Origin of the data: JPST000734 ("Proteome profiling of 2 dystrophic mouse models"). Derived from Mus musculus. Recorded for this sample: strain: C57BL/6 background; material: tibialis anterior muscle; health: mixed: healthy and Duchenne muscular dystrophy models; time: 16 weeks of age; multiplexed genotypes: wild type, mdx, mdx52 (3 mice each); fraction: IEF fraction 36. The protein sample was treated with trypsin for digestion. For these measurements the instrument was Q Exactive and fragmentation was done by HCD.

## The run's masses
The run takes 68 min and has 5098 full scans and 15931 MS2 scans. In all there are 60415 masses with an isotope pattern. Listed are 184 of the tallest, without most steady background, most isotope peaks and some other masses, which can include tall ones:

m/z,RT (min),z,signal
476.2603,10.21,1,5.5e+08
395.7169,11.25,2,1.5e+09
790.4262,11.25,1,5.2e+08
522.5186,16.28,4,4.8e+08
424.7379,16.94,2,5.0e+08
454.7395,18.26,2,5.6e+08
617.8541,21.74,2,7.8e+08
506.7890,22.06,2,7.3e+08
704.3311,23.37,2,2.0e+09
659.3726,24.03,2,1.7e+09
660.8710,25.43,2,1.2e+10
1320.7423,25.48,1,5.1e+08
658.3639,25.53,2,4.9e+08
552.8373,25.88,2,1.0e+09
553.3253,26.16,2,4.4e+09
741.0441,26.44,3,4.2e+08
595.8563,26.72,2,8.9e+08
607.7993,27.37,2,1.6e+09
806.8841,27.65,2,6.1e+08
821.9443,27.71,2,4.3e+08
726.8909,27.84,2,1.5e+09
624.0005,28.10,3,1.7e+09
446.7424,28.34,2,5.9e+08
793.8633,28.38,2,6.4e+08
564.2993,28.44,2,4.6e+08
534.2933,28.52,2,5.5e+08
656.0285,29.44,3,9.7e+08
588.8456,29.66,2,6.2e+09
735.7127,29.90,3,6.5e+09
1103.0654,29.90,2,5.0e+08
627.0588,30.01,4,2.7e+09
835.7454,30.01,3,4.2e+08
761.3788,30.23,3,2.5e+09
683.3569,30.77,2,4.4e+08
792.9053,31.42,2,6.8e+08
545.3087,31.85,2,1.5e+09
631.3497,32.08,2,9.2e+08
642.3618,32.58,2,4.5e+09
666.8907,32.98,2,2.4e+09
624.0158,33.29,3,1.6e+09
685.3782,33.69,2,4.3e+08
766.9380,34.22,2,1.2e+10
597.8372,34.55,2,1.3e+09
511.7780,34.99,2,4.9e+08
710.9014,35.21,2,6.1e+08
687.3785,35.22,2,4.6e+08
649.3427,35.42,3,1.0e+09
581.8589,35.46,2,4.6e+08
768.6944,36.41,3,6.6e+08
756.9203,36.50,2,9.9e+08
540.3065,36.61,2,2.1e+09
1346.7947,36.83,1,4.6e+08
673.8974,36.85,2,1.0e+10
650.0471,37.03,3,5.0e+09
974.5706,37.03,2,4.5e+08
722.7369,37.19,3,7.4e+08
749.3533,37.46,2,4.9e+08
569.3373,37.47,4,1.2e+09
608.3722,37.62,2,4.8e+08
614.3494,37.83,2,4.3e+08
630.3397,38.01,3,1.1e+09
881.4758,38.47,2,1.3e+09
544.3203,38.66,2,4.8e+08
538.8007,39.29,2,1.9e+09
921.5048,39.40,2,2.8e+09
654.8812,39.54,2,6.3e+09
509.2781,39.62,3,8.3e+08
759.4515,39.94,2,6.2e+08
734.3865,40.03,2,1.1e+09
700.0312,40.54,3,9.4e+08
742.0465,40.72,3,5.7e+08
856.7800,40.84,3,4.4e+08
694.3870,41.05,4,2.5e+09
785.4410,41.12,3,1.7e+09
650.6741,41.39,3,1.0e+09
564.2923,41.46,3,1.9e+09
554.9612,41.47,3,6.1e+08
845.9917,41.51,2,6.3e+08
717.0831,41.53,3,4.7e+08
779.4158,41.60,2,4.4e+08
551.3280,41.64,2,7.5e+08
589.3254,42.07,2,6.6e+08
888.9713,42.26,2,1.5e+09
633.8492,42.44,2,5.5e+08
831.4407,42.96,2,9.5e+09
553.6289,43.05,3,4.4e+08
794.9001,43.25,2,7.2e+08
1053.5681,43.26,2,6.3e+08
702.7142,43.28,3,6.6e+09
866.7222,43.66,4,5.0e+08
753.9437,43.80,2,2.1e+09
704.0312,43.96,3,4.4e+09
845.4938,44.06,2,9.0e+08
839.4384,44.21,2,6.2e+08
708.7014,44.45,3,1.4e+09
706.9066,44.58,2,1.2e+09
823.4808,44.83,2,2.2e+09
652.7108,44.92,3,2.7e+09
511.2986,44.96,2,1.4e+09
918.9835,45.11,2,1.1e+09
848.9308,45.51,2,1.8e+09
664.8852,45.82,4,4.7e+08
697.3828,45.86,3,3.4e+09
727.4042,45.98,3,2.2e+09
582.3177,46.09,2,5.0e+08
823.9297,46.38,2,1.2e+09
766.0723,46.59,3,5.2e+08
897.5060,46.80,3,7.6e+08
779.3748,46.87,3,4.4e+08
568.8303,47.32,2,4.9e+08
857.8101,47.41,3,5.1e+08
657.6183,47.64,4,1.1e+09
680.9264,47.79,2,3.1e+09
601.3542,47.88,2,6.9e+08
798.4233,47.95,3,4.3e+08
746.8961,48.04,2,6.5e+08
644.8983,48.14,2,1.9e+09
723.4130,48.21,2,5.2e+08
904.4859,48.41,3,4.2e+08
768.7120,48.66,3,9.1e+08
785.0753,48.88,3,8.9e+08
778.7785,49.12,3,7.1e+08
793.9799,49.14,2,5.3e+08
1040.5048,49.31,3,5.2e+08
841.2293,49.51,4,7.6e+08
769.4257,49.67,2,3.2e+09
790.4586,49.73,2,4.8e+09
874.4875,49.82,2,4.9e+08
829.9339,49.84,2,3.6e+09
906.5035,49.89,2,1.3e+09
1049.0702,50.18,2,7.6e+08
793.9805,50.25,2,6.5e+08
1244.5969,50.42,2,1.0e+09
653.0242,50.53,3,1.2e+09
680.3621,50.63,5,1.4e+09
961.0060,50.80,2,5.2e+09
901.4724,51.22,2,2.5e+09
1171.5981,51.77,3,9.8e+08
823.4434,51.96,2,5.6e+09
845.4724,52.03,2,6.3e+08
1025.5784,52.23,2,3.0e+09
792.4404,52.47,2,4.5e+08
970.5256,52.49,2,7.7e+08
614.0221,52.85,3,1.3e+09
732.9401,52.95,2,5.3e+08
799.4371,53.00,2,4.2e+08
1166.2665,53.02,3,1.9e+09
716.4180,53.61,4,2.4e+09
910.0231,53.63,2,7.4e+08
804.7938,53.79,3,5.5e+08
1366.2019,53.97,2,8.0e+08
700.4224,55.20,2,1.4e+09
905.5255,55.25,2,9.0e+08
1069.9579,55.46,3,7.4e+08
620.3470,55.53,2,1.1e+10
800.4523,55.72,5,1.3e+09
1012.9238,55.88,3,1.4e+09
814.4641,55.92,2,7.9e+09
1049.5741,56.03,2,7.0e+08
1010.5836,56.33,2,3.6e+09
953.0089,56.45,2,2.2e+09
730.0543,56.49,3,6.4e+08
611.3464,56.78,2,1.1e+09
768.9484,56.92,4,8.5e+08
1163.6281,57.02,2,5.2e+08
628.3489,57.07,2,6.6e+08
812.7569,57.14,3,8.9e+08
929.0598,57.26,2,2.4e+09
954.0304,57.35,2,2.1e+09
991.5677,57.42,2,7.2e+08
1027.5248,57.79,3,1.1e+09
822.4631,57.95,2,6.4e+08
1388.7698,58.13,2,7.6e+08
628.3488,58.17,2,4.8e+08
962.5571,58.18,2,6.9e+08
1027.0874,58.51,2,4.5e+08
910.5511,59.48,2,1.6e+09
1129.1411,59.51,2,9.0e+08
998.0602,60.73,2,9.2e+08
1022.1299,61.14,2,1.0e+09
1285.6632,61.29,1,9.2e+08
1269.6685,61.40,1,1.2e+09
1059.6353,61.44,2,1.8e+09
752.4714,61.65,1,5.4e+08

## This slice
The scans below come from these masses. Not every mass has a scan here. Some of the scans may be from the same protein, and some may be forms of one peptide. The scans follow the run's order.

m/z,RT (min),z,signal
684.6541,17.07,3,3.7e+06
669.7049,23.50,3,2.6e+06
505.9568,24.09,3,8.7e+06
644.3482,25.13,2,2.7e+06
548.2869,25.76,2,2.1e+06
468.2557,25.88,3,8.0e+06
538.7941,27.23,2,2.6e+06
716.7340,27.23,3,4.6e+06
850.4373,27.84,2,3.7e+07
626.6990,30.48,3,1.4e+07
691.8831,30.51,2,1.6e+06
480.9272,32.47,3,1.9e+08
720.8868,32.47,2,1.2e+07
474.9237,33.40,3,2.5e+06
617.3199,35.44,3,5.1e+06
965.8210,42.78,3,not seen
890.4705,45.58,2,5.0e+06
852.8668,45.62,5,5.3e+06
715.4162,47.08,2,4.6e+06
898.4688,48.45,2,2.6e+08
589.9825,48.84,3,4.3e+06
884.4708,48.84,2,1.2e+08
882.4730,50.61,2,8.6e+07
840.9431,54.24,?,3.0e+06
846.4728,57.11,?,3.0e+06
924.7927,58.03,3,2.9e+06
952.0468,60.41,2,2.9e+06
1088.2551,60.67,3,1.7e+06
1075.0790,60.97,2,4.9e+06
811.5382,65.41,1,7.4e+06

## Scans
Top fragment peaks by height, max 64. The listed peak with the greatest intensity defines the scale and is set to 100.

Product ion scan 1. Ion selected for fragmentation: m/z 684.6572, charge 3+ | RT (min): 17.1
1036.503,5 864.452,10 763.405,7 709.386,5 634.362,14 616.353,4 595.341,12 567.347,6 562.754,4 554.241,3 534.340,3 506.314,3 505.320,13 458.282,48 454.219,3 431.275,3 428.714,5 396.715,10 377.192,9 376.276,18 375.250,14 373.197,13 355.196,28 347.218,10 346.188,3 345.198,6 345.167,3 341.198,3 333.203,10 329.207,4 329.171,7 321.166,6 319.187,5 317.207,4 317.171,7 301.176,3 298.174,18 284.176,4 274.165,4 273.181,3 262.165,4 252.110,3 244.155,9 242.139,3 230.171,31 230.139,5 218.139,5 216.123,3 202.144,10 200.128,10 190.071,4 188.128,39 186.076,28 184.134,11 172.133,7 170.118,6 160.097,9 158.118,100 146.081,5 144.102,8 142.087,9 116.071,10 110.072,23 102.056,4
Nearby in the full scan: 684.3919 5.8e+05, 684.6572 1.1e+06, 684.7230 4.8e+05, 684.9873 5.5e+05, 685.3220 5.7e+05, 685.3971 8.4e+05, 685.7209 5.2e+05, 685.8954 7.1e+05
Fragment assignments:
* 376.276 = y(1)
* 505.320 = y(2)
* 634.362 = y(3)
* 763.405 = y(4)
* 864.452 = y(5)
* 1036.503 = y(7)
* 458.282 = b(1)
* 595.341 = b(2)
* 298.174 = b(2)++
* 709.386 = b(3)
* 355.196 = b(3)++
* 428.714 = b(4)++
* 244.155 = y(2)-H2O++
* 616.353 = y(3)-H2O
* 373.197 = y(4)-H2O++
* 346.188 = b(3)-H2O++
* 567.347 = a(2)
* 102.056 = immonium E
* 110.072 = immonium H
* 230.171 = intact tag
Proposed peptides: {"(tmt)-K(succ)HNM(ox)C(cam)GDTEEEK(tmt)": 0.90}

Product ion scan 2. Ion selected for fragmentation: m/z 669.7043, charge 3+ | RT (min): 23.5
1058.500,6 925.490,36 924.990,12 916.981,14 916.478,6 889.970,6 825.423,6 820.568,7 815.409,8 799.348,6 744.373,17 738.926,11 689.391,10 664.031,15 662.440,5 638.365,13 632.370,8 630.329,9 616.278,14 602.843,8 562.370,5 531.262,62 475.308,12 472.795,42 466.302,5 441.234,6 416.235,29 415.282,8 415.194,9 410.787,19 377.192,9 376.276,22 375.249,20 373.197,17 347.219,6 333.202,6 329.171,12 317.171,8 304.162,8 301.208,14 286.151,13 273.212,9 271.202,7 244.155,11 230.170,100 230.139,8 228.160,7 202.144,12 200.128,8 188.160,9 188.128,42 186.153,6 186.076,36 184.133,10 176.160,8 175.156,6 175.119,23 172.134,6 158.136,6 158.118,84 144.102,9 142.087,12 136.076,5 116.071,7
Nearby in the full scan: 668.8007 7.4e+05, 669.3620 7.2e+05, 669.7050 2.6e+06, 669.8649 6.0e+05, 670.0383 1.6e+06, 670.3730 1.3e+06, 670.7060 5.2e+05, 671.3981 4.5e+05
Fragment assignments:
* 376.276 = y(1)
* 820.568 = y(3)
* 410.787 = y(3)++
* 475.308 = y(4)++
* 632.370 = y(7)++
* 689.391 = y(8)++
* 738.926 = y(9)++
* 301.208 = b(1)
* 416.235 = b(2)
* 531.262 = b(3)
* 630.329 = b(4)
* 744.373 = b(5)
* 815.409 = b(6)
* 1058.500 = b(8)
* 466.302 = y(4)-H2O++
* 273.212 = a(1)
* 664.031 = precursor-NH3+++
* 230.170 = intact tag
Proposed peptides: {"(tmt)-ADDVNANEESK(tmt)K(tmt)": 0.99}

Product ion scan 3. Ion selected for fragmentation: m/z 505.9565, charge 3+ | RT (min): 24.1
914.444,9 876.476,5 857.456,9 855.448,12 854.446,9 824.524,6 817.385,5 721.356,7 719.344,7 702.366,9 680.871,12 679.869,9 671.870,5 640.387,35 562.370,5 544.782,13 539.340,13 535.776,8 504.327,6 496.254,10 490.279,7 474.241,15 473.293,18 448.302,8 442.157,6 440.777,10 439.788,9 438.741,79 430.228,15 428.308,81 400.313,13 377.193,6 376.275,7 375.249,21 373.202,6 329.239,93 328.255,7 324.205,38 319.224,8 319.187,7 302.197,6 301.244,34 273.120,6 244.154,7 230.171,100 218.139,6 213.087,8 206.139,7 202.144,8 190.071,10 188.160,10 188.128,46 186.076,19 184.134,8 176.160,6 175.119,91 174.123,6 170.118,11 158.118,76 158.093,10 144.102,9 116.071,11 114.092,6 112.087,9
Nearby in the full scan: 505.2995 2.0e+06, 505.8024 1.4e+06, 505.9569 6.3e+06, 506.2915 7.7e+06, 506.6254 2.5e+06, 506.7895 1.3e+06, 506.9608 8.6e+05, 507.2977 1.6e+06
Fragment assignments:
* 175.119 = y(1)
* 324.205 = y(3)++
* 876.476 = y(5)
* 438.741 = y(5)++
* 496.254 = y(6)++
* 544.782 = y(7)++
* 329.239 = b(1)
* 428.308 = b(2)
* 640.387 = b(4)
* 158.093 = y(1)-NH3
* 273.120 = y(2)-NH3
* 373.202 = y(4)-NH3++
* 430.228 = y(5)-NH3++
* 535.776 = y(7)-H2O++
* 301.244 = a(1)
* 400.313 = a(2)
* 213.087 = PN(deam) internal
* 442.157 = PN(deam)ND internal
* 473.293 = DK(tmt) internal
* 702.366 = N(deam)NDK(tmt) internal
* 914.444 = PN(deam)NDK(tmt)D internal
* 112.087 = immonium R-NH3
* 230.171 = intact tag
Proposed peptides: {"(tmt)-VVPN(deam)NDK(tmt)DR": 0.99}

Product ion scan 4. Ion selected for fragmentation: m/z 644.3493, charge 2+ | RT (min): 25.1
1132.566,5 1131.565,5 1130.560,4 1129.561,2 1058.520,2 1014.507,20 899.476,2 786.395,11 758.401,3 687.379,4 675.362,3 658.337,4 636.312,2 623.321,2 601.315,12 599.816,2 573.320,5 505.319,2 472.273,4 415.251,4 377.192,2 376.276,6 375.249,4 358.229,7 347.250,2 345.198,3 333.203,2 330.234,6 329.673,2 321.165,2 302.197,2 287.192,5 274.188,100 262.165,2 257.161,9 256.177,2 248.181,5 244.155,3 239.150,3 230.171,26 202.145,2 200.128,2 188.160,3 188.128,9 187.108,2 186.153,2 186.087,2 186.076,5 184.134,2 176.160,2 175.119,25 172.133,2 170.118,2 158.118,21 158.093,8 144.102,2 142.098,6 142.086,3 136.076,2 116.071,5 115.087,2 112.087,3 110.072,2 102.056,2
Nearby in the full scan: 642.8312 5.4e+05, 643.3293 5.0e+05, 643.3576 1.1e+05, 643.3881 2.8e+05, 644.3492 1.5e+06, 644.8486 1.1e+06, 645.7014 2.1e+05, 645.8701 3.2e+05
Fragment assignments:
* 175.119 = y(1)
* 274.188 = y(2)
* 687.379 = y(6)
* 287.192 = b(1)
* 358.229 = b(2)
* 415.251 = b(3)
* 472.273 = b(4)
* 601.315 = b(5)
* 658.337 = b(6)
* 786.395 = b(7)
* 899.476 = b(8)
* 1014.507 = b(9)
* 158.093 = y(1)-NH3
* 256.177 = y(2)-H2O
* 257.161 = y(2)-NH3
* 330.234 = a(2)
* 573.320 = a(5)
* 758.401 = a(7)
* 186.087 = GQ internal
* 112.087 = immonium R-NH3
* 230.171 = intact tag
Proposed peptides: {"(tmt)-GAGGQ(deam)GQLDVR": 0.99}

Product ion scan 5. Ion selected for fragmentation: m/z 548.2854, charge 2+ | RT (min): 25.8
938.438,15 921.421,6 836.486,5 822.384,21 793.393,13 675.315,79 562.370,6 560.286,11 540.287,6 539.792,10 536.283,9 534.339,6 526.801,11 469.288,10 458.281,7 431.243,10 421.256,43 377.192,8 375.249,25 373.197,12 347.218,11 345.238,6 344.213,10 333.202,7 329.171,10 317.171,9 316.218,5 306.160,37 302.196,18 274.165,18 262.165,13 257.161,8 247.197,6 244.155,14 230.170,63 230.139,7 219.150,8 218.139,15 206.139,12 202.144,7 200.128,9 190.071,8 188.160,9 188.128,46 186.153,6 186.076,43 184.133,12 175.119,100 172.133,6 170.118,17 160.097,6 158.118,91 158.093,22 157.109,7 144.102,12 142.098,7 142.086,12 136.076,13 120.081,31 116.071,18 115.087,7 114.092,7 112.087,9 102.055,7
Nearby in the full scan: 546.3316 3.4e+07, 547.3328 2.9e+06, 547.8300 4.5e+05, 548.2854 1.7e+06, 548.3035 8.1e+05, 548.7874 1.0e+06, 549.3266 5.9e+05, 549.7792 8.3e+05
Fragment assignments:
* 175.119 = y(1)
* 421.256 = y(3)
* 536.283 = y(4)
* 344.213 = b(1)
* 431.243 = b(2)
* 560.286 = b(3)
* 675.315 = b(4)
* 822.384 = b(5)
* 157.109 = y(1)-H2O
* 158.093 = y(1)-NH3
* 257.161 = y(2)-NH3
* 316.218 = a(1)
* 102.055 = immonium E
* 112.087 = immonium R-NH3
* 120.081 = immonium F
* 230.170 = intact tag
Proposed peptides: {"(tmt)-NSEDFVR": 0.98}

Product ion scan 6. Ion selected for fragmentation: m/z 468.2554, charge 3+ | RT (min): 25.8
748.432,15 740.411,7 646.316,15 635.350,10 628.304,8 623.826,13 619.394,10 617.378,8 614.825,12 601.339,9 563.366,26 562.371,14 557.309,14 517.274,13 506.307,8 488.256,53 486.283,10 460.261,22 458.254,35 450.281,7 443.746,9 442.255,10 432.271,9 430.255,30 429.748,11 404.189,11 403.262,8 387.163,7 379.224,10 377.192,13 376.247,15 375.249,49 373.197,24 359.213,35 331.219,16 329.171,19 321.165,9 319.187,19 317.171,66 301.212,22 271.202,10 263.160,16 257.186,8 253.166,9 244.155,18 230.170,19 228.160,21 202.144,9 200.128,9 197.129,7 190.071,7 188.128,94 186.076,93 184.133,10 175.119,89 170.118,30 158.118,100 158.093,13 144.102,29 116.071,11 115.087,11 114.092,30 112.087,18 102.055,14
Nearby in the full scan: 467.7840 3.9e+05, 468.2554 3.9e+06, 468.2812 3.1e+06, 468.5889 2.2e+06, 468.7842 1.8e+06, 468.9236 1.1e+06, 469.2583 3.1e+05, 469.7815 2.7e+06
Fragment assignments:
* 175.119 = y(1)
* 404.189 = y(3)
* 517.274 = y(4)
* 646.316 = y(5)
* 458.254 = y(7)++
* 359.213 = b(1)
* 488.256 = b(2)
* 601.339 = b(3)
* 379.224 = b(4)++
* 443.746 = b(5)++
* 557.309 = b(7)++
* 614.825 = b(8)++
* 158.093 = y(1)-NH3
* 387.163 = y(3)-NH3
* 628.304 = y(5)-H2O
* 740.411 = b(4)-NH3
* 331.219 = a(1)
* 460.261 = a(2)
* 102.055 = immonium E
* 112.087 = immonium R-NH3
* 230.170 = intact tag
Proposed peptides: {"(tmt)-EELRELNDR": 0.99}

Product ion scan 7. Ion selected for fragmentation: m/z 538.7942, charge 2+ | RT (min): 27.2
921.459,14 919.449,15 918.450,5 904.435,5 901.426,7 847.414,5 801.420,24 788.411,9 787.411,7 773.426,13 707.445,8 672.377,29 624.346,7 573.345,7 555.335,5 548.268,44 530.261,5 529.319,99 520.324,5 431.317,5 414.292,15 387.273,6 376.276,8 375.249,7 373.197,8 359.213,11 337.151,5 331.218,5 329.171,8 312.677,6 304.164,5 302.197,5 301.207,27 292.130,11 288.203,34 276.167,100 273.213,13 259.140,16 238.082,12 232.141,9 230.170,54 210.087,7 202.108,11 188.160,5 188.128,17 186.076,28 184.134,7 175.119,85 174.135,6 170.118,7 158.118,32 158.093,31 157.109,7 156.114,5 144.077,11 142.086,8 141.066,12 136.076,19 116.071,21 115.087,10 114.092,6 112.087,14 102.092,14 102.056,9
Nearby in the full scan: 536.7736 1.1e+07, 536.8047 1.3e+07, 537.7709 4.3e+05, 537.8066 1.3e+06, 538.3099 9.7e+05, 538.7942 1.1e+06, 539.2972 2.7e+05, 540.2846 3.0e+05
Fragment assignments:
* 175.119 = y(1)
* 276.167 = y(2)
* 548.268 = y(4)
* 301.207 = b(1)
* 414.292 = b(2)
* 529.319 = b(3)
* 672.377 = b(4)
* 801.420 = b(5)
* 157.109 = y(1)-H2O
* 158.093 = y(1)-NH3
* 259.140 = y(2)-NH3
* 530.261 = y(4)-H2O
* 273.213 = a(1)
* 773.426 = a(5)
* 102.056 = immonium E
* 112.087 = immonium R-NH3
* 230.170 = intact tag
Proposed peptides: {"(tmt)-ALDE(me)ETR": 0.85}

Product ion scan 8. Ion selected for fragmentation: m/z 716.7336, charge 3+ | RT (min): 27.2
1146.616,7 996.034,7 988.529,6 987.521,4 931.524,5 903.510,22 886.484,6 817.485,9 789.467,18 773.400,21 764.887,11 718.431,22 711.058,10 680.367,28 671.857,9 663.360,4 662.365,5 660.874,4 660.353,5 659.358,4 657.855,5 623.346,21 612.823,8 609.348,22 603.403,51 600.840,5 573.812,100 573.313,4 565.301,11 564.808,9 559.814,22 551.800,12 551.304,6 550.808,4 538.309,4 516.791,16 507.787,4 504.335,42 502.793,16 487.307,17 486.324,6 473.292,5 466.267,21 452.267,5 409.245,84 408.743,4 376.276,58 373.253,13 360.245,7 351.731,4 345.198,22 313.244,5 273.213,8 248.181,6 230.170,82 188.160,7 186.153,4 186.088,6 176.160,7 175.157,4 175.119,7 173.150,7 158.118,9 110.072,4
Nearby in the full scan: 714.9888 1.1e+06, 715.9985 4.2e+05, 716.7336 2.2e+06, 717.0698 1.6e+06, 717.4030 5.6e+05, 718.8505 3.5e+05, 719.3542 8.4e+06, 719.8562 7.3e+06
Fragment assignments:
* 376.276 = y(1)
* 504.335 = y(2)
* 603.403 = y(3)
* 718.431 = y(4)
* 789.467 = y(5)
* 903.510 = y(6)
* 345.198 = b(1)
* 351.731 = b(2)++
* 817.485 = b(3)
* 409.245 = b(3)++
* 931.524 = b(4)
* 466.267 = b(4)++
* 516.791 = b(5)++
* 1146.616 = b(6)
* 573.812 = b(6)++
* 623.346 = b(7)++
* 680.367 = b(8)++
* 773.400 = b(10)++
* 486.324 = y(2)-H2O
* 487.307 = y(2)-NH3
* 886.484 = y(6)-NH3
* 507.787 = b(5)-H2O++
* 564.808 = b(6)-H2O++
* 565.301 = b(6)-NH3++
* 671.857 = b(8)-NH3++
* 764.887 = b(10)-NH3++
* 711.058 = precursor-NH3+++
* 186.088 = NA internal
* 473.292 = K(tmt)D internal
* 230.170 = intact tag
Proposed peptides: {"(tmt)-DK(tmt)DNTNVNADVQK(tmt)": 0.99}

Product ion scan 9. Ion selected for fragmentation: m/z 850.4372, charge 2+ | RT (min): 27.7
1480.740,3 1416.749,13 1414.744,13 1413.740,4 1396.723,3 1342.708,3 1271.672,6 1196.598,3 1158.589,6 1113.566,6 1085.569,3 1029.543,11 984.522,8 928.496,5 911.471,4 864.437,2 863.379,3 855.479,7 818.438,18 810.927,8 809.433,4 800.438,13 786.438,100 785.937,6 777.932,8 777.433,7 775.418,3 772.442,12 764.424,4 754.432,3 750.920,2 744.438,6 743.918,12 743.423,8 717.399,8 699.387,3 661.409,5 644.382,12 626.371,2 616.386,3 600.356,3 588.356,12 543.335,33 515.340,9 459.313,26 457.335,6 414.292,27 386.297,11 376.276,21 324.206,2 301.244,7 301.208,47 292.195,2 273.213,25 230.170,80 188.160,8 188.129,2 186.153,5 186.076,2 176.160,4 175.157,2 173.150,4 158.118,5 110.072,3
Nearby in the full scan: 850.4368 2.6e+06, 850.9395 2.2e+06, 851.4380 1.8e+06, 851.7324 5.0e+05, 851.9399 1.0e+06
Fragment assignments:
* 376.276 = y(1)
* 301.208 = b(1)
* 414.292 = b(2)
* 543.335 = b(3)
* 644.382 = b(4)
* 772.442 = b(5)
* 459.313 = y(2)-CH4SO
* 588.356 = y(3)-CH4SO
* 717.399 = y(4)-CH4SO
* 864.437 = y(5)-CH4SO
* 626.371 = b(4)-H2O
* 754.432 = b(5)-H2O
* 855.479 = b(6)-CH4SO
* 984.522 = b(7)-CH4SO
* 1113.566 = b(8)-CH4SO
* 273.213 = a(1)
* 386.297 = a(2)
* 515.340 = a(3)
* 616.386 = a(4)
* 818.438 = precursor-CH4SO++
* 230.170 = intact tag
Proposed peptides: {"(tmt)-ALETQM(ox)EEM(ox)K(tmt)": 0.99}

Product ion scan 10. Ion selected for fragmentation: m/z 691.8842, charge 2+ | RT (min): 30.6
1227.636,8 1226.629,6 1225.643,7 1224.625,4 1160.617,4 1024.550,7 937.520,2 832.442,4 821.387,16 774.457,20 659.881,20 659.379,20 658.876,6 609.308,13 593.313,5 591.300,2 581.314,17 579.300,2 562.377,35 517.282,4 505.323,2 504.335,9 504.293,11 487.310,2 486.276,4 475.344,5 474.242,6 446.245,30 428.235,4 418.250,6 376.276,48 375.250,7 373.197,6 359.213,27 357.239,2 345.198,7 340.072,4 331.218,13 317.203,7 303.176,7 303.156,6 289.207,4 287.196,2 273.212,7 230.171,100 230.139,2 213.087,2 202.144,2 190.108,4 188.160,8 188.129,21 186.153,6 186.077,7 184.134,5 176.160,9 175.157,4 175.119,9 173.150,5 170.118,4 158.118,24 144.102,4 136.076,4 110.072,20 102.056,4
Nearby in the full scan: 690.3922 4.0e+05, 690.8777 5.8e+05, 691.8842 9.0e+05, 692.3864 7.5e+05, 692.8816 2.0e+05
Fragment assignments:
* 376.276 = y(1)
* 475.344 = y(2)
* 562.377 = y(3)
* 774.457 = y(5)
* 937.520 = y(6)
* 1024.550 = y(7)
* 359.213 = b(1)
* 446.245 = b(2)
* 609.308 = b(3)
* 821.387 = b(5)
* 428.235 = b(2)-H2O
* 591.300 = b(3)-H2O
* 331.218 = a(1)
* 418.250 = a(2)
* 581.314 = a(3)
* 102.056 = immonium E
* 136.076 = immonium Y
* 230.171 = intact tag
Proposed peptides: {"(tmt)-ESYPDSVK(tmt)": 0.99}

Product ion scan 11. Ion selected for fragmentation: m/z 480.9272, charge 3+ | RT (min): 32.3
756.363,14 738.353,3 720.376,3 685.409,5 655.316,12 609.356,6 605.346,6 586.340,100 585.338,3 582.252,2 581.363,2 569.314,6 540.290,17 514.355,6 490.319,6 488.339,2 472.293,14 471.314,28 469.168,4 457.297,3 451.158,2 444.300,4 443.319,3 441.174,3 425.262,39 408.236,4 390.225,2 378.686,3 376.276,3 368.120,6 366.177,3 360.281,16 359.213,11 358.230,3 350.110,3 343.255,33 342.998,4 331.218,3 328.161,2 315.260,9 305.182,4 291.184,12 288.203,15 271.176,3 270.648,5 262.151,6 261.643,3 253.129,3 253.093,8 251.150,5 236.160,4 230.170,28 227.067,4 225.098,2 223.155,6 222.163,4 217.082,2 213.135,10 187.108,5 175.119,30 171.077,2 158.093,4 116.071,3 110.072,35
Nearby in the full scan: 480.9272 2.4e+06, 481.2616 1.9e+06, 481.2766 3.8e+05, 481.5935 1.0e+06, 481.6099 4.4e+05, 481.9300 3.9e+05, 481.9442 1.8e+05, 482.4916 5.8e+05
Fragment assignments:
* 175.119 = y(1)
* 288.203 = y(2)
* 425.262 = y(3)
* 213.135 = y(3)++
* 540.290 = y(4)
* 270.648 = y(4)++
* 655.316 = y(5)
* 328.161 = y(5)++
* 756.363 = y(6)
* 378.686 = y(6)++
* 343.255 = b(1)
* 471.314 = b(2)
* 586.340 = b(3)
* 685.409 = b(4)
* 158.093 = y(1)-NH3
* 271.176 = y(2)-NH3
* 408.236 = y(3)-NH3
* 261.643 = y(4)-H2O++
* 738.353 = y(6)-H2O
* 569.314 = b(3)-NH3
* 315.260 = a(1)
* 443.319 = a(2)
* 217.082 = TD internal
* 223.155 = HI-CO internal
* 225.098 = DH-CO internal
* 251.150 = HI internal
* 253.093 = DH internal
* 366.177 = DHI internal
* 368.120 = DDH internal
* 469.168 = TDDH internal
* 110.072 = immonium H
* 230.170 = intact tag
Proposed peptides: {"(tmt)-LQDVTDDHIR": 0.99}

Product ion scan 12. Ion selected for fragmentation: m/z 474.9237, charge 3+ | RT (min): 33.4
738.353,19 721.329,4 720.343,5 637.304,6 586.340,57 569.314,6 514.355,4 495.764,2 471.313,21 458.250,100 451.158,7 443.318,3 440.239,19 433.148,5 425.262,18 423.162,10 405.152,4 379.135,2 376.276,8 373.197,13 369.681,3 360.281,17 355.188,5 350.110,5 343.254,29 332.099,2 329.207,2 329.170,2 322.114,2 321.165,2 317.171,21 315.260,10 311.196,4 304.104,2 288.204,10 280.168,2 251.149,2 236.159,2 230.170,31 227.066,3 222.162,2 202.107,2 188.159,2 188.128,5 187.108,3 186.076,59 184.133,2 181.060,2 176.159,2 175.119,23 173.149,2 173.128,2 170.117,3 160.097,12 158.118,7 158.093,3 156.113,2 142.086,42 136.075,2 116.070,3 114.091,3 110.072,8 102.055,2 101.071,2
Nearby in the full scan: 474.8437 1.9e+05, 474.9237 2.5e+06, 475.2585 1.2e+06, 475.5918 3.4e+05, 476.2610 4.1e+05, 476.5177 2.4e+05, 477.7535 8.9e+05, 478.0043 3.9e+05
Fragment assignments:
* 175.119 = y(1)
* 288.204 = y(2)
* 425.262 = y(3)
* 637.304 = y(5)
* 738.353 = y(6)
* 369.681 = y(6)++
* 343.254 = b(1)
* 471.313 = b(2)
* 586.340 = b(3)
* 158.093 = y(1)-NH3
* 720.343 = y(6)-H2O
* 721.329 = y(6)-NH3
* 569.314 = b(3)-NH3
* 315.260 = a(1)
* 443.318 = a(2)
* 350.110 = DD(-h2o)H internal
* 451.158 = TDD(-h2o)H internal
* 101.071 = immonium Q
* 110.072 = immonium H
* 230.170 = intact tag
Proposed peptides: {"(tmt)-LQDVTDD(-h2o)HIR": 0.45, "(tmt)-LQDVTD(-h2o)DHIR": 0.40}
Too few site-determining ions to place the modification firmly.

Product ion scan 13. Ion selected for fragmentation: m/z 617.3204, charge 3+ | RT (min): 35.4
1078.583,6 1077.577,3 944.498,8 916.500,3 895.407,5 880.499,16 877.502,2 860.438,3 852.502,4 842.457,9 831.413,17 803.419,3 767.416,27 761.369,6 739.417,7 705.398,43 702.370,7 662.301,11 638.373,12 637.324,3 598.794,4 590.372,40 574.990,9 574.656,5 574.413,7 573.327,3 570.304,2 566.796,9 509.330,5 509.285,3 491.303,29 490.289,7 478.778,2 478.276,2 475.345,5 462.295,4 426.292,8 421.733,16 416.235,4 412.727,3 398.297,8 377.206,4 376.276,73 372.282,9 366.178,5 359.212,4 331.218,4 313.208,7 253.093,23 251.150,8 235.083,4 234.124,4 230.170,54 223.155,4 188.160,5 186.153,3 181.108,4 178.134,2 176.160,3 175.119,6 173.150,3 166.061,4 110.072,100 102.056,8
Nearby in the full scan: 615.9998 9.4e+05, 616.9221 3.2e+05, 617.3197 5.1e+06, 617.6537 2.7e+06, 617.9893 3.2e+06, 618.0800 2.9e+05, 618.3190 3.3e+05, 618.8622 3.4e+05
Fragment assignments:
* 376.276 = y(1)
* 491.303 = y(2)
* 590.372 = y(3)
* 705.398 = y(4)
* 842.457 = y(5)
* 421.733 = y(5)++
* 478.276 = y(6)++
* 377.206 = b(1)
* 490.289 = b(2)
* 637.324 = b(3)
* 895.407 = b(5)
* 412.727 = y(5)-H2O++
* 426.292 = b(2)-CH4SO
* 573.327 = b(3)-CH4SO
* 702.370 = b(4)-CH4SO
* 831.413 = b(5)-CH4SO
* 944.498 = b(6)-CH4SO
* 462.295 = a(2)
* 223.155 = LH-CO internal
* 251.150 = LH internal
* 253.093 = HD internal
* 366.178 = LHD internal
* 102.056 = immonium E
* 110.072 = immonium H
* 230.170 = intact tag
* 478.778 = y(6)++ iso1
Proposed peptides: {"(tmt)-M(ox)IM(ox)EELHDVDK(tmt)": 0.99}

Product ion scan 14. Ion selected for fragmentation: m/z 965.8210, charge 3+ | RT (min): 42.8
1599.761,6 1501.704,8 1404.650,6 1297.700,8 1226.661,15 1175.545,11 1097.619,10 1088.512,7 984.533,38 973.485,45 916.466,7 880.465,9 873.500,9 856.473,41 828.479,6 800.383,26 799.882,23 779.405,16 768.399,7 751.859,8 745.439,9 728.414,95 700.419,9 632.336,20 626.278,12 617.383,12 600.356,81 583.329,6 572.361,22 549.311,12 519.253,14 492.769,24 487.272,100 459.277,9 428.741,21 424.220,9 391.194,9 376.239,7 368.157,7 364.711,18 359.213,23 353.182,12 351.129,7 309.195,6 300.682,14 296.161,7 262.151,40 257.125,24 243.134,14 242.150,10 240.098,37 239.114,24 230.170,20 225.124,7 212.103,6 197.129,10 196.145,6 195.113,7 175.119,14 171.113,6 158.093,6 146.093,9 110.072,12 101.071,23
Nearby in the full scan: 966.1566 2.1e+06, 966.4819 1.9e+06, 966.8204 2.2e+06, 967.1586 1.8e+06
Fragment assignments:
* 175.119 = y(1)
* 262.151 = y(2)
* 391.194 = y(3)
* 519.253 = y(4)
* 632.336 = y(5)
* 779.405 = y(6)
* 916.466 = y(7)
* 973.485 = y(8)
* 1088.512 = y(9)
* 1175.545 = y(10)
* 1404.650 = y(12)
* 1501.704 = y(13)
* 799.882 = y(14)++
* 359.213 = b(1)
* 487.272 = b(2)
* 600.356 = b(3)
* 728.414 = b(4)
* 856.473 = b(5)
* 984.533 = b(6)
* 1097.619 = b(7)
* 1226.661 = b(8)
* 1297.700 = b(9)
* 158.093 = y(1)-NH3
* 583.329 = b(3)-NH3
* 459.277 = a(2)
* 572.361 = a(3)
* 700.419 = a(4)
* 828.479 = a(5)
* 195.113 = PP internal
* 225.124 = LE-H2O internal
* 242.150 = QL internal
* 243.134 = LE internal
* 257.125 = QQ internal
* 296.161 = PPT internal
* 424.220 = PPTQ internal
* 626.278 = PPTQSD internal
* 101.071 = immonium Q
* 110.072 = immonium H
* 230.170 = intact tag
* 800.383 = y(14)++ iso1
Proposed peptides: {"(tmt)-EQLQQQLEAPPTQSDGHFLQESR": 0.99}

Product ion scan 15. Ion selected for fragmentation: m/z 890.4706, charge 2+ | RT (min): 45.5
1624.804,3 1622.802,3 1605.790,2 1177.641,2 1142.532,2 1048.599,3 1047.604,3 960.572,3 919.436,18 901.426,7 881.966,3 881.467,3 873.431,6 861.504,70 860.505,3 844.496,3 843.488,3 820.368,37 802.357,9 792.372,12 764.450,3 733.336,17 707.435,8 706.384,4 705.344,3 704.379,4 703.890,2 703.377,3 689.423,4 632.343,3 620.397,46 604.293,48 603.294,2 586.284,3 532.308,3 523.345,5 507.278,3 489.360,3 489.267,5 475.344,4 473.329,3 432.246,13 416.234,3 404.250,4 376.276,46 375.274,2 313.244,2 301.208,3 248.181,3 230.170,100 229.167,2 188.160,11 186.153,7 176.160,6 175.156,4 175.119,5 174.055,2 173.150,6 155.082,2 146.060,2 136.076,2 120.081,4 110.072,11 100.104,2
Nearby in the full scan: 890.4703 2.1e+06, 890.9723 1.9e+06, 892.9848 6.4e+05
Fragment assignments:
* 376.276 = y(1)
* 523.345 = y(2)
* 620.397 = y(3)
* 707.435 = y(4)
* 764.450 = y(5)
* 861.504 = y(6)
* 960.572 = y(7)
* 1047.604 = y(8)
* 432.246 = b(1)
* 489.267 = b(2)
* 604.293 = b(3)
* 733.336 = b(4)
* 820.368 = b(5)
* 919.436 = b(6)
* 689.423 = y(4)-H2O
* 843.488 = y(6)-H2O
* 586.284 = b(3)-H2O
* 802.357 = b(5)-H2O
* 901.426 = b(6)-H2O
* 1142.532 = b(9)-H2O
* 404.250 = a(1)
* 705.344 = a(4)
* 792.372 = a(5)
* 881.467 = precursor-H2O++
* 155.082 = PG internal
* 120.081 = immonium F
* 230.170 = intact tag
* 881.966 = precursor-H2O++ iso1
* 1048.599 = y(8) iso1
Proposed peptides: {"(tmt)-W(ox)GDESVPGSPFK(tmt)": 0.90}

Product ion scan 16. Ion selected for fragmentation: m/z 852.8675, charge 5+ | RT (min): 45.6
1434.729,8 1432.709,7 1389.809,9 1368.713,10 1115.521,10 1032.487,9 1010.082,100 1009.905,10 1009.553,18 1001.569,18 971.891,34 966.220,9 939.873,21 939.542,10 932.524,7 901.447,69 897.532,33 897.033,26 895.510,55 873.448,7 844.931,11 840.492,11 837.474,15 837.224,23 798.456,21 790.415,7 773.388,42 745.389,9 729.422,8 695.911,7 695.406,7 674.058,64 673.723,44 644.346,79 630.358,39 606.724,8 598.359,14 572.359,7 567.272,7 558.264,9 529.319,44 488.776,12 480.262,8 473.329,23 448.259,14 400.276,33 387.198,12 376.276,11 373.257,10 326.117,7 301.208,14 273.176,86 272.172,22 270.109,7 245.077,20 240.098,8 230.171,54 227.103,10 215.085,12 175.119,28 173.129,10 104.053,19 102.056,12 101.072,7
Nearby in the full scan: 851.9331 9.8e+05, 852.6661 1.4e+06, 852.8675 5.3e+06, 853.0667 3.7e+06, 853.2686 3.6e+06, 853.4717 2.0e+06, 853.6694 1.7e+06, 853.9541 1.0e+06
Fragment assignments:
* 175.119 = y(1)
* 373.257 = y(3)
* 630.358 = y(5)
* 745.389 = y(6)
* 840.492 = y(12)++
* 897.033 = y(13)++
* 598.359 = y(13)+++
* 1010.082 = y(15)++
* 673.723 = y(15)+++
* 939.542 = y(20)+++
* 971.891 = y(21)+++
* 1009.905 = y(22)+++
* 301.208 = b(1)
* 400.276 = b(2)
* 529.319 = b(3)
* 644.346 = b(4)
* 773.388 = b(5)
* 901.447 = b(6)
* 1032.487 = b(7)
* 1001.569 = y(15)-NH3++
* 1115.521 = b(8)-H2O
* 873.448 = a(6)
* 227.103 = PE internal
* 245.077 = ED internal
* 572.359 = K(tmt)VD internal
* 798.456 = PEK(tmt)VD internal
* 895.510 = PPEK(tmt)VD internal
* 101.072 = immonium Q
* 102.056 = immonium E
* 104.053 = immonium M
* 230.171 = intact tag
* 674.058 = y(15)+++ iso1
* 897.532 = y(13)++ iso1
* 939.873 = y(20)+++ iso1
Proposed peptides: {"(tmt)-AVEDEQMTVNPPEK(tmt)VDPELPK(tmt)PLRNDQEVVR as its M+1 isotope": 0.98}

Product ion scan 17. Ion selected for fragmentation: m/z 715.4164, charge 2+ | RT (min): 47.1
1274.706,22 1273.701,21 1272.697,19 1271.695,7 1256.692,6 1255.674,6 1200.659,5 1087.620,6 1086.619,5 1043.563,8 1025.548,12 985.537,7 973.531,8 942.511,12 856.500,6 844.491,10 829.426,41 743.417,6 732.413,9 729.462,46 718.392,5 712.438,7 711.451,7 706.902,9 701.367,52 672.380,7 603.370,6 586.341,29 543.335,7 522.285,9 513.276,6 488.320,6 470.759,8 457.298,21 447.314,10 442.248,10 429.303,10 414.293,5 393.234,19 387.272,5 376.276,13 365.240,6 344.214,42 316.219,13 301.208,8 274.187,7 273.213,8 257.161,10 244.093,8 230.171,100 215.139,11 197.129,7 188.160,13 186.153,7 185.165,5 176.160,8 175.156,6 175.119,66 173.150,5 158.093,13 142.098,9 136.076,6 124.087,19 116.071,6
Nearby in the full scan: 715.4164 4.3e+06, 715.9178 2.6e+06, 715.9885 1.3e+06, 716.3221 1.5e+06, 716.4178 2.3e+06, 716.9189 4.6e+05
Fragment assignments:
* 175.119 = y(1)
* 274.187 = y(2)
* 387.272 = y(3)
* 488.320 = y(4)
* 301.208 = y(5)++
* 729.462 = y(6)
* 844.491 = y(7)
* 973.531 = y(8)
* 1086.619 = y(9)
* 344.214 = b(1)
* 457.298 = b(2)
* 586.341 = b(3)
* 701.367 = b(4)
* 829.426 = b(5)
* 942.511 = b(6)
* 1043.563 = b(7)
* 158.093 = y(1)-NH3
* 257.161 = y(2)-NH3
* 711.451 = y(6)-H2O
* 712.438 = y(6)-NH3
* 1025.548 = b(7)-H2O
* 316.219 = a(1)
* 429.303 = a(2)
* 706.902 = precursor-NH3++
* 197.129 = IT-H2O internal
* 215.139 = IT internal
* 244.093 = DQ internal
* 230.171 = intact tag
* 1087.620 = y(9) iso1
Proposed peptides: {"(tmt)-NLEDQITLVR": 0.99}

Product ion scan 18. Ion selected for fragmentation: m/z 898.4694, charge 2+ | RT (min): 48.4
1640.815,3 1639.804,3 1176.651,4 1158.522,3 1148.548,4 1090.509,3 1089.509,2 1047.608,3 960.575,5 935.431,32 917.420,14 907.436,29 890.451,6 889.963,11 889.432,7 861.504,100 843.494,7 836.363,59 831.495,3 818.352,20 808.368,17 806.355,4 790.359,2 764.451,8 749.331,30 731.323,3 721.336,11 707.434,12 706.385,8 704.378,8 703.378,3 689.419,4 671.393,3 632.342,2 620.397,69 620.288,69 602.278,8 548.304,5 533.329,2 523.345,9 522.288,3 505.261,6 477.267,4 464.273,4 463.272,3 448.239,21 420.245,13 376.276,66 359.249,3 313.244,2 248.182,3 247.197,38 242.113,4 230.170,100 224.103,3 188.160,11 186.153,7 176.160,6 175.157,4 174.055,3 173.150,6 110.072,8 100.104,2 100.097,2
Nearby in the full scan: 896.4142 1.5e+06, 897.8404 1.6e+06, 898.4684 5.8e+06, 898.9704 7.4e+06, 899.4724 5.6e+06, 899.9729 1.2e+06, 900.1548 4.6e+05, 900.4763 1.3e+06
Compared with scan 15, the neutral mass is about 16.00 Da heavier. Shared peaks include that scan's y(1), y(2), y(3), y(4), y(5), y(6), y(7) and y(8). Moved by the same mass: that scan's b(1) to 448.239, b(2) to 505.261, b(3) to 620.288, b(4) to 749.331, b(5) to 836.363.
Fragment assignments:
* 376.276 = y(1)
* 523.345 = y(2)
* 620.397 = y(3)
* 707.434 = y(4)
* 764.451 = y(5)
* 861.504 = y(6)
* 960.575 = y(7)
* 1047.608 = y(8)
* 1176.651 = y(9)
* 448.239 = b(1)
* 505.261 = b(2)
* 620.288 = b(3)
* 749.331 = b(4)
* 836.363 = b(5)
* 935.431 = b(6)
* 1089.509 = b(8)
* 359.249 = y(1)-NH3
* 689.419 = y(4)-H2O
* 843.494 = y(6)-H2O
* 602.278 = b(3)-H2O
* 731.323 = b(4)-H2O
* 818.352 = b(5)-H2O
* 917.420 = b(6)-H2O
* 1158.522 = b(9)-H2O
* 420.245 = a(1)
* 477.267 = a(2)
* 721.336 = a(4)
* 808.368 = a(5)
* 907.436 = a(6)
* 889.963 = precursor-NH3++
* 224.103 = PGS-H2O internal
* 242.113 = PGS internal
* 230.170 = intact tag
* 1090.509 = b(8) iso1
Proposed peptides: {"(tmt)-W(diox)GDESVPGSPFK(tmt)": 0.90}

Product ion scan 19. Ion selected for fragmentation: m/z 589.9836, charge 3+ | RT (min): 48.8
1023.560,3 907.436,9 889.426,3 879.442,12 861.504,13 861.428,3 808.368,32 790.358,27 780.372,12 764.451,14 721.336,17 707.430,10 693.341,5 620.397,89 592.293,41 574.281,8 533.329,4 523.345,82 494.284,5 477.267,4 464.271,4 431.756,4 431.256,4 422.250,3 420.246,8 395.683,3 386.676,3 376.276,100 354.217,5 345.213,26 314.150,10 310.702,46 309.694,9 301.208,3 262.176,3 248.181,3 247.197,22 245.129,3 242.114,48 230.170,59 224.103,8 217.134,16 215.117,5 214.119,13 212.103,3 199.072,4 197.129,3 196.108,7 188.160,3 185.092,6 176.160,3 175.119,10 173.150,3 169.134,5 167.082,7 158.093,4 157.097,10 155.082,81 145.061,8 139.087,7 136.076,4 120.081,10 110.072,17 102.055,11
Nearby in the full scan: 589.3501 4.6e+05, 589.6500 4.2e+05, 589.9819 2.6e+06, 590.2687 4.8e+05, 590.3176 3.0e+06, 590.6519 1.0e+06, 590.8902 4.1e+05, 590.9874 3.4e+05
Compared with scan 15, the neutral mass is about 12.00 Da lighter. Shared peaks include that scan's y(1), y(2), y(3), y(4), y(5) and y(6). Moved by the same mass: that scan's b(1) to 420.246, b(2) to 477.267, b(3) to 592.293, b(4) to 721.336, b(5) to 808.368.
Fragment assignments:
* 376.276 = y(1)
* 523.345 = y(2)
* 262.176 = y(2)++
* 620.397 = y(3)
* 310.702 = y(3)++
* 707.430 = y(4)
* 354.217 = y(4)++
* 764.451 = y(5)
* 861.504 = y(6)
* 431.256 = y(6)++
* 420.246 = b(1)
* 477.267 = b(2)
* 592.293 = b(3)
* 721.336 = b(4)
* 808.368 = b(5)
* 907.436 = b(6)
* 345.213 = y(4)-H2O++
* 422.250 = y(6)-H2O++
* 574.281 = b(3)-H2O
* 790.358 = b(5)-H2O
* 889.426 = b(6)-H2O
* 693.341 = a(4)
* 780.372 = a(5)
* 879.442 = a(6)
* 145.061 = GS internal
* 155.082 = PG internal
* 157.097 = SP-CO internal
* 167.082 = SP-H2O internal
* 169.134 = VP-CO internal
* 185.092 = SP internal
* 197.129 = VP internal
* 217.134 = PF-CO internal
* 224.103 = PGS-H2O internal
* 242.114 = PGS internal
* 245.129 = PF internal
* 102.055 = immonium E
* 120.081 = immonium F
* 230.170 = intact tag
* 431.756 = y(6)++ iso1
Proposed peptides: {"(tmt)-W(kyn)GDESVPGSPFK(tmt)": 0.90}

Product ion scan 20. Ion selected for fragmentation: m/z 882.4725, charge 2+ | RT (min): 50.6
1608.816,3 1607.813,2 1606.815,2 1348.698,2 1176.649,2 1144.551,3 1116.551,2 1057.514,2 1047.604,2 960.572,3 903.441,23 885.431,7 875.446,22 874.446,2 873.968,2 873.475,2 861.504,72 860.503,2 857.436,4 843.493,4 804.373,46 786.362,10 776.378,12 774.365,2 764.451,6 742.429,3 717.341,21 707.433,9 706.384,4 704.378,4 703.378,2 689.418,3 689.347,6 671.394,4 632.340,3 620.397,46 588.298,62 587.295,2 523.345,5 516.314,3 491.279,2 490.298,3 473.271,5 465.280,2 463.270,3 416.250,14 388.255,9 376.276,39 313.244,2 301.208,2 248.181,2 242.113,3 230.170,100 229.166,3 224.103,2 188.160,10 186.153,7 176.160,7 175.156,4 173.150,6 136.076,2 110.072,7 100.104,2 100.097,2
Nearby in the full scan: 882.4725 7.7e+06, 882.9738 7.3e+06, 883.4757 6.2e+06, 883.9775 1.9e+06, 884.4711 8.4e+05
Relative to scan 19, the neutral mass is about 4.00 Da lighter. Recurring here: that scan's y(1), y(2), y(3), y(4), y(5) and y(6). Moved by the same mass: scan 19's b(1) to 416.250, b(2) to 473.271, b(3) to 588.298, b(4) to 717.341, b(5) to 804.373.
Fragment assignments:
* 376.276 = y(1)
* 523.345 = y(2)
* 620.397 = y(3)
* 707.433 = y(4)
* 764.451 = y(5)
* 861.504 = y(6)
* 960.572 = y(7)
* 1047.604 = y(8)
* 1176.649 = y(9)
* 1348.698 = y(11)
* 416.250 = b(1)
* 473.271 = b(2)
* 588.298 = b(3)
* 717.341 = b(4)
* 804.373 = b(5)
* 903.441 = b(6)
* 1057.514 = b(8)
* 1144.551 = b(9)
* 689.418 = y(4)-H2O
* 843.493 = y(6)-H2O
* 786.362 = b(5)-H2O
* 885.431 = b(6)-H2O
* 388.255 = a(1)
* 689.347 = a(4)
* 776.378 = a(5)
* 875.446 = a(6)
* 1116.551 = a(9)
* 873.475 = precursor-H2O++
* 224.103 = PGS-H2O internal
* 242.113 = PGS internal
* 230.170 = intact tag
Proposed peptides: {"(tmt)-WGDESVPGSPFK(tmt)": 0.99}

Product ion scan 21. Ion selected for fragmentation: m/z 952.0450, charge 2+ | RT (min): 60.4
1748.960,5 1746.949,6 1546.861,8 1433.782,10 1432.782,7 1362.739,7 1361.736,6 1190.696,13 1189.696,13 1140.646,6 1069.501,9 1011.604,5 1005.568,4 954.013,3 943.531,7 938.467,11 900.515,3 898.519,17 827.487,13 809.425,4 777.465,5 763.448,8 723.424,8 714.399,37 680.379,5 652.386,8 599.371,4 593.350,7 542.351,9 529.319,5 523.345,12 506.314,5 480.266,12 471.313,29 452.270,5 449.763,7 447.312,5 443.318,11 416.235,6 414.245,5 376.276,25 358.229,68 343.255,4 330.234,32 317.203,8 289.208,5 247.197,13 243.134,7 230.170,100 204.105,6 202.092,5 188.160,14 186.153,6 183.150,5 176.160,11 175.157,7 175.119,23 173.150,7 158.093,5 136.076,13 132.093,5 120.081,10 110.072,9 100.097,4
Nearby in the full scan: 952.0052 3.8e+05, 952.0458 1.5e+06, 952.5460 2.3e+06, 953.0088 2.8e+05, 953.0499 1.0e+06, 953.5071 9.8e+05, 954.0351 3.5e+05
Fragment assignments:
* 175.119 = y(1)
* 763.448 = y(6)
* 1005.568 = y(8)
* 1189.696 = y(10)
* 1361.736 = y(12)
* 1432.782 = y(13)
* 358.229 = b(1)
* 471.313 = b(2)
* 542.351 = b(3)
* 599.371 = b(4)
* 714.399 = b(5)
* 827.487 = b(6)
* 898.519 = b(7)
* 1011.604 = b(8)
* 1140.646 = b(9)
* 158.093 = y(1)-NH3
* 330.234 = a(1)
* 443.318 = a(2)
* 943.531 = precursor-NH3++
* 243.134 = LE internal
* 136.076 = immonium Y
* 230.170 = intact tag
* 1190.696 = y(10) iso1
* 1362.739 = y(12) iso1
* 1433.782 = y(13) iso1
Proposed peptides: {"(tmt)-QLAGDIALELQAYLR": 0.99}

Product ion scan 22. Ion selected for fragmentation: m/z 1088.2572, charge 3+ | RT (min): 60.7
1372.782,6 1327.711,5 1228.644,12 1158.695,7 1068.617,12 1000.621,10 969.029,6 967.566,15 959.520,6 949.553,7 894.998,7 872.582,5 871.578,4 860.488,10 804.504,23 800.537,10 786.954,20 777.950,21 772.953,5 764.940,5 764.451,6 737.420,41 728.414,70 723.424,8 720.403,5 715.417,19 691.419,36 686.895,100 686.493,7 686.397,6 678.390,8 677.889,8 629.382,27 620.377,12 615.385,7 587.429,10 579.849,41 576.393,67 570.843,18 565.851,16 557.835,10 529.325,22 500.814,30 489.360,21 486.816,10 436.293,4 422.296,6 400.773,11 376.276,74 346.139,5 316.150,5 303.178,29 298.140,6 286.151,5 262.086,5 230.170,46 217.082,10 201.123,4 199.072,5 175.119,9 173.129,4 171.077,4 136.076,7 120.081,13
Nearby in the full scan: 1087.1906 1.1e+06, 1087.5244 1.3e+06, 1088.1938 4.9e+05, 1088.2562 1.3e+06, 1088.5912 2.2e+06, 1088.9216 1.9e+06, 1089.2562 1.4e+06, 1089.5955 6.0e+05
Fragment assignments:
* 376.276 = y(1)
* 489.360 = y(2)
* 576.393 = y(3)
* 691.419 = y(4)
* 804.504 = y(5)
* 967.566 = y(6)
* 1068.617 = y(7)
* 1228.644 = y(8)
* 1327.711 = y(9)
* 587.429 = b(1)
* 686.493 = b(2)
* 800.537 = b(3)
* 400.773 = b(3)++
* 871.578 = b(4)
* 436.293 = b(4)++
* 1000.621 = b(5)
* 500.814 = b(5)++
* 529.325 = b(6)++
* 1158.695 = b(7)
* 579.849 = b(7)++
* 629.382 = b(8)++
* 1372.782 = b(9)
* 686.895 = b(9)++
* 737.420 = b(10)++
* 786.954 = b(11)++
* 860.488 = b(12)++
* 949.553 = y(6)-H2O
* 570.843 = b(7)-H2O++
* 620.377 = b(8)-H2O++
* 677.889 = b(9)-H2O++
* 728.414 = b(10)-H2O++
* 777.950 = b(11)-H2O++
* 894.998 = b(13)-H2O++
* 959.520 = b(14)-H2O++
* 173.129 = TV-CO internal
* 199.072 = DT-H2O internal
* 201.123 = TV internal
* 217.082 = DT internal
* 262.086 = C(cam)T internal
* 298.140 = TVD-H2O internal
* 316.150 = TVD internal
* 120.081 = immonium F
* 136.076 = immonium Y
* 230.170 = intact tag
* 678.390 = b(9)-H2O++ iso1
* 872.582 = b(4) iso1
Proposed peptides: {"(tmt)-K(tmt)VNAEGTVDTVFSEVC(cam)TYLDSLK(tmt)": 0.99}

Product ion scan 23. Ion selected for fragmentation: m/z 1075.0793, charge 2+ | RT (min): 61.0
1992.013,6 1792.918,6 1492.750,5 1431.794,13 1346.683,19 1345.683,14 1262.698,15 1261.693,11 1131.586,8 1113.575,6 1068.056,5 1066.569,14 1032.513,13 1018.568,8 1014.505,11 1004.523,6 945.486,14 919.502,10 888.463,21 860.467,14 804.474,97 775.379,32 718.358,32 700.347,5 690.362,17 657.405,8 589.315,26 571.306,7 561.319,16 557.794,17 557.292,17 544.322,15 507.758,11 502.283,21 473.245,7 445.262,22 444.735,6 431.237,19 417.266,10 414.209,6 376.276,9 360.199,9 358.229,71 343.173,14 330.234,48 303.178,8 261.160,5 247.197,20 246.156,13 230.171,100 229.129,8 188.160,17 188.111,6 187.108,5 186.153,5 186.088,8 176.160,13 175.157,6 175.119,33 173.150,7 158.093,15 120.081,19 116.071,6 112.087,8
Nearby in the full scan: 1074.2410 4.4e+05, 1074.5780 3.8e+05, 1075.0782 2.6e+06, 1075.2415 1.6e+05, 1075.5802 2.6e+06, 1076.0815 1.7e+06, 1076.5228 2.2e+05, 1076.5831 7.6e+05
Fragment assignments:
* 175.119 = y(1)
* 246.156 = y(2)
* 360.199 = y(3)
* 431.237 = y(4)
* 544.322 = y(5)
* 657.405 = y(6)
* 804.474 = y(7)
* 919.502 = y(8)
* 1018.568 = y(9)
* 1261.693 = y(12)
* 1431.794 = y(14)
* 358.229 = b(1)
* 445.262 = b(2)
* 502.283 = b(3)
* 589.315 = b(4)
* 718.358 = b(5)
* 775.379 = b(6)
* 888.463 = b(7)
* 945.486 = b(8)
* 1032.513 = b(9)
* 1131.586 = b(10)
* 1345.683 = b(12)
* 1492.750 = b(13)
* 158.093 = y(1)-NH3
* 229.129 = y(2)-NH3
* 343.173 = y(3)-NH3
* 414.209 = y(4)-NH3
* 571.306 = b(4)-H2O
* 700.347 = b(5)-H2O
* 1014.505 = b(9)-H2O
* 1113.575 = b(10)-H2O
* 330.234 = a(1)
* 417.266 = a(2)
* 561.319 = a(4)
* 690.362 = a(5)
* 860.467 = a(7)
* 1004.523 = a(9)
* 1066.569 = precursor-NH3++
* 186.088 = AN internal
* 187.108 = SV internal
* 261.160 = FL internal
* 112.087 = immonium R-NH3
* 120.081 = immonium F
* 230.171 = intact tag
* 1262.698 = y(12) iso1
* 1346.683 = b(12) iso1
Proposed peptides: {"(tmt)-QSGSEGLGSVVDFLLANAR": 0.99}

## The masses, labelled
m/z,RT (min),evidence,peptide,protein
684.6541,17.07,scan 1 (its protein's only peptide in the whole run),(tmt)-K(succ)HNM(ox)C(cam)GDTEEEK(tmt),Gstm5 (rests on one peptide)
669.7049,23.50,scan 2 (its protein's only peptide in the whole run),(tmt)-ADDVNANEESK(tmt)K(tmt),Lyve1 (rests on one peptide)
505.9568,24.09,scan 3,(tmt)-VVPN(deam)NDK(tmt)DR,Flnc
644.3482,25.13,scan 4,(tmt)-GAGGQ(deam)GQLDVR,Flnc
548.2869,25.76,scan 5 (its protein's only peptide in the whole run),(tmt)-NSEDFVR,Tbck (rests on one peptide)
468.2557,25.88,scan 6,(tmt)-EELRELNDR,Lmnb2 (or a close relative)
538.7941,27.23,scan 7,(tmt)-ALDE(me)ETR,Myh11
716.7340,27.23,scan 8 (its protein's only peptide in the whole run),(tmt)-DK(tmt)DNTNVNADVQK(tmt),Mib1 (rests on one peptide)
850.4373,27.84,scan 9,(tmt)-ALETQM(ox)EEM(ox)K(tmt),Myh11
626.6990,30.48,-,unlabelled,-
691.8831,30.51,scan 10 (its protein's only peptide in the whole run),(tmt)-ESYPDSVK(tmt),Nsmce1 (rests on one peptide)
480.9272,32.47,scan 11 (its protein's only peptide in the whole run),(tmt)-LQDVTDDHIR,Blvrb (rests on one peptide)
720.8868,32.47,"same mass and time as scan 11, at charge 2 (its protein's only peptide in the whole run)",(tmt)-LQDVTDDHIR,Blvrb (rests on one peptide)
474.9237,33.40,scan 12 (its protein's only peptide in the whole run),(tmt)-LQDVTDD(-h2o)HIR (site uncertain),Blvrb (rests on one peptide)
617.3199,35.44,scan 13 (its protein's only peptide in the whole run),(tmt)-M(ox)IM(ox)EELHDVDK(tmt),Vps41 (rests on one peptide)
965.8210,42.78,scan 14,(tmt)-EQLQQQLEAPPTQSDGHFLQESR,Sync
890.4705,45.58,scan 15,(tmt)-W(ox)GDESVPGSPFK(tmt),Flnc
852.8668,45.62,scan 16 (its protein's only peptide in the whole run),(tmt)-AVEDEQMTVNPPEK(tmt)VDPELPK(tmt)PLRNDQEVVR as its M+1 isotope,Nes (rests on one peptide)
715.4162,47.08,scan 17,(tmt)-NLEDQITLVR,Sync
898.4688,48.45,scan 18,(tmt)-W(diox)GDESVPGSPFK(tmt),Flnc
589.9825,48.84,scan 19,(tmt)-W(kyn)GDESVPGSPFK(tmt),Flnc
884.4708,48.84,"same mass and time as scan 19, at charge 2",(tmt)-W(kyn)GDESVPGSPFK(tmt),Flnc
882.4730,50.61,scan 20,(tmt)-WGDESVPGSPFK(tmt),Flnc
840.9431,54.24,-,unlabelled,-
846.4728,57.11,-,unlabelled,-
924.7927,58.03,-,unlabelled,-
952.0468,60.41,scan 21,(tmt)-QLAGDIALELQAYLR,Mief2
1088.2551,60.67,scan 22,(tmt)-K(tmt)VNAEGTVDTVFSEVC(cam)TYLDSLK(tmt),Ak1
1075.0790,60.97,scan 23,(tmt)-QSGSEGLGSVVDFLLANAR,Mief2
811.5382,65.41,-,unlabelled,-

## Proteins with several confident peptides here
- Scans 3, 4, 15, 18, 19 and 20: 3 peptides of Filamin-C (Flnc, Q8VHX6). These scans cover residues 327-335, 993-1003 and 2711-2722 of its 2726 residues.
- Scans 7 and 9: 2 peptides of Myosin-11 (Myh11, O08638). These scans cover residues 1182-1188 and 1536-1545 of its 1972 residues.
- Scans 14 and 17: 2 peptides of Syncoilin (Sync, Q9EPM5). These scans cover residues 289-311 and 380-389 of its 470 residues.
- Scans 21 and 23: 2 peptides of Mitochondrial dynamics protein MID49 (Mief2, Q5NCS9). These scans cover residues 11-29 and 151-165 of its 454 residues.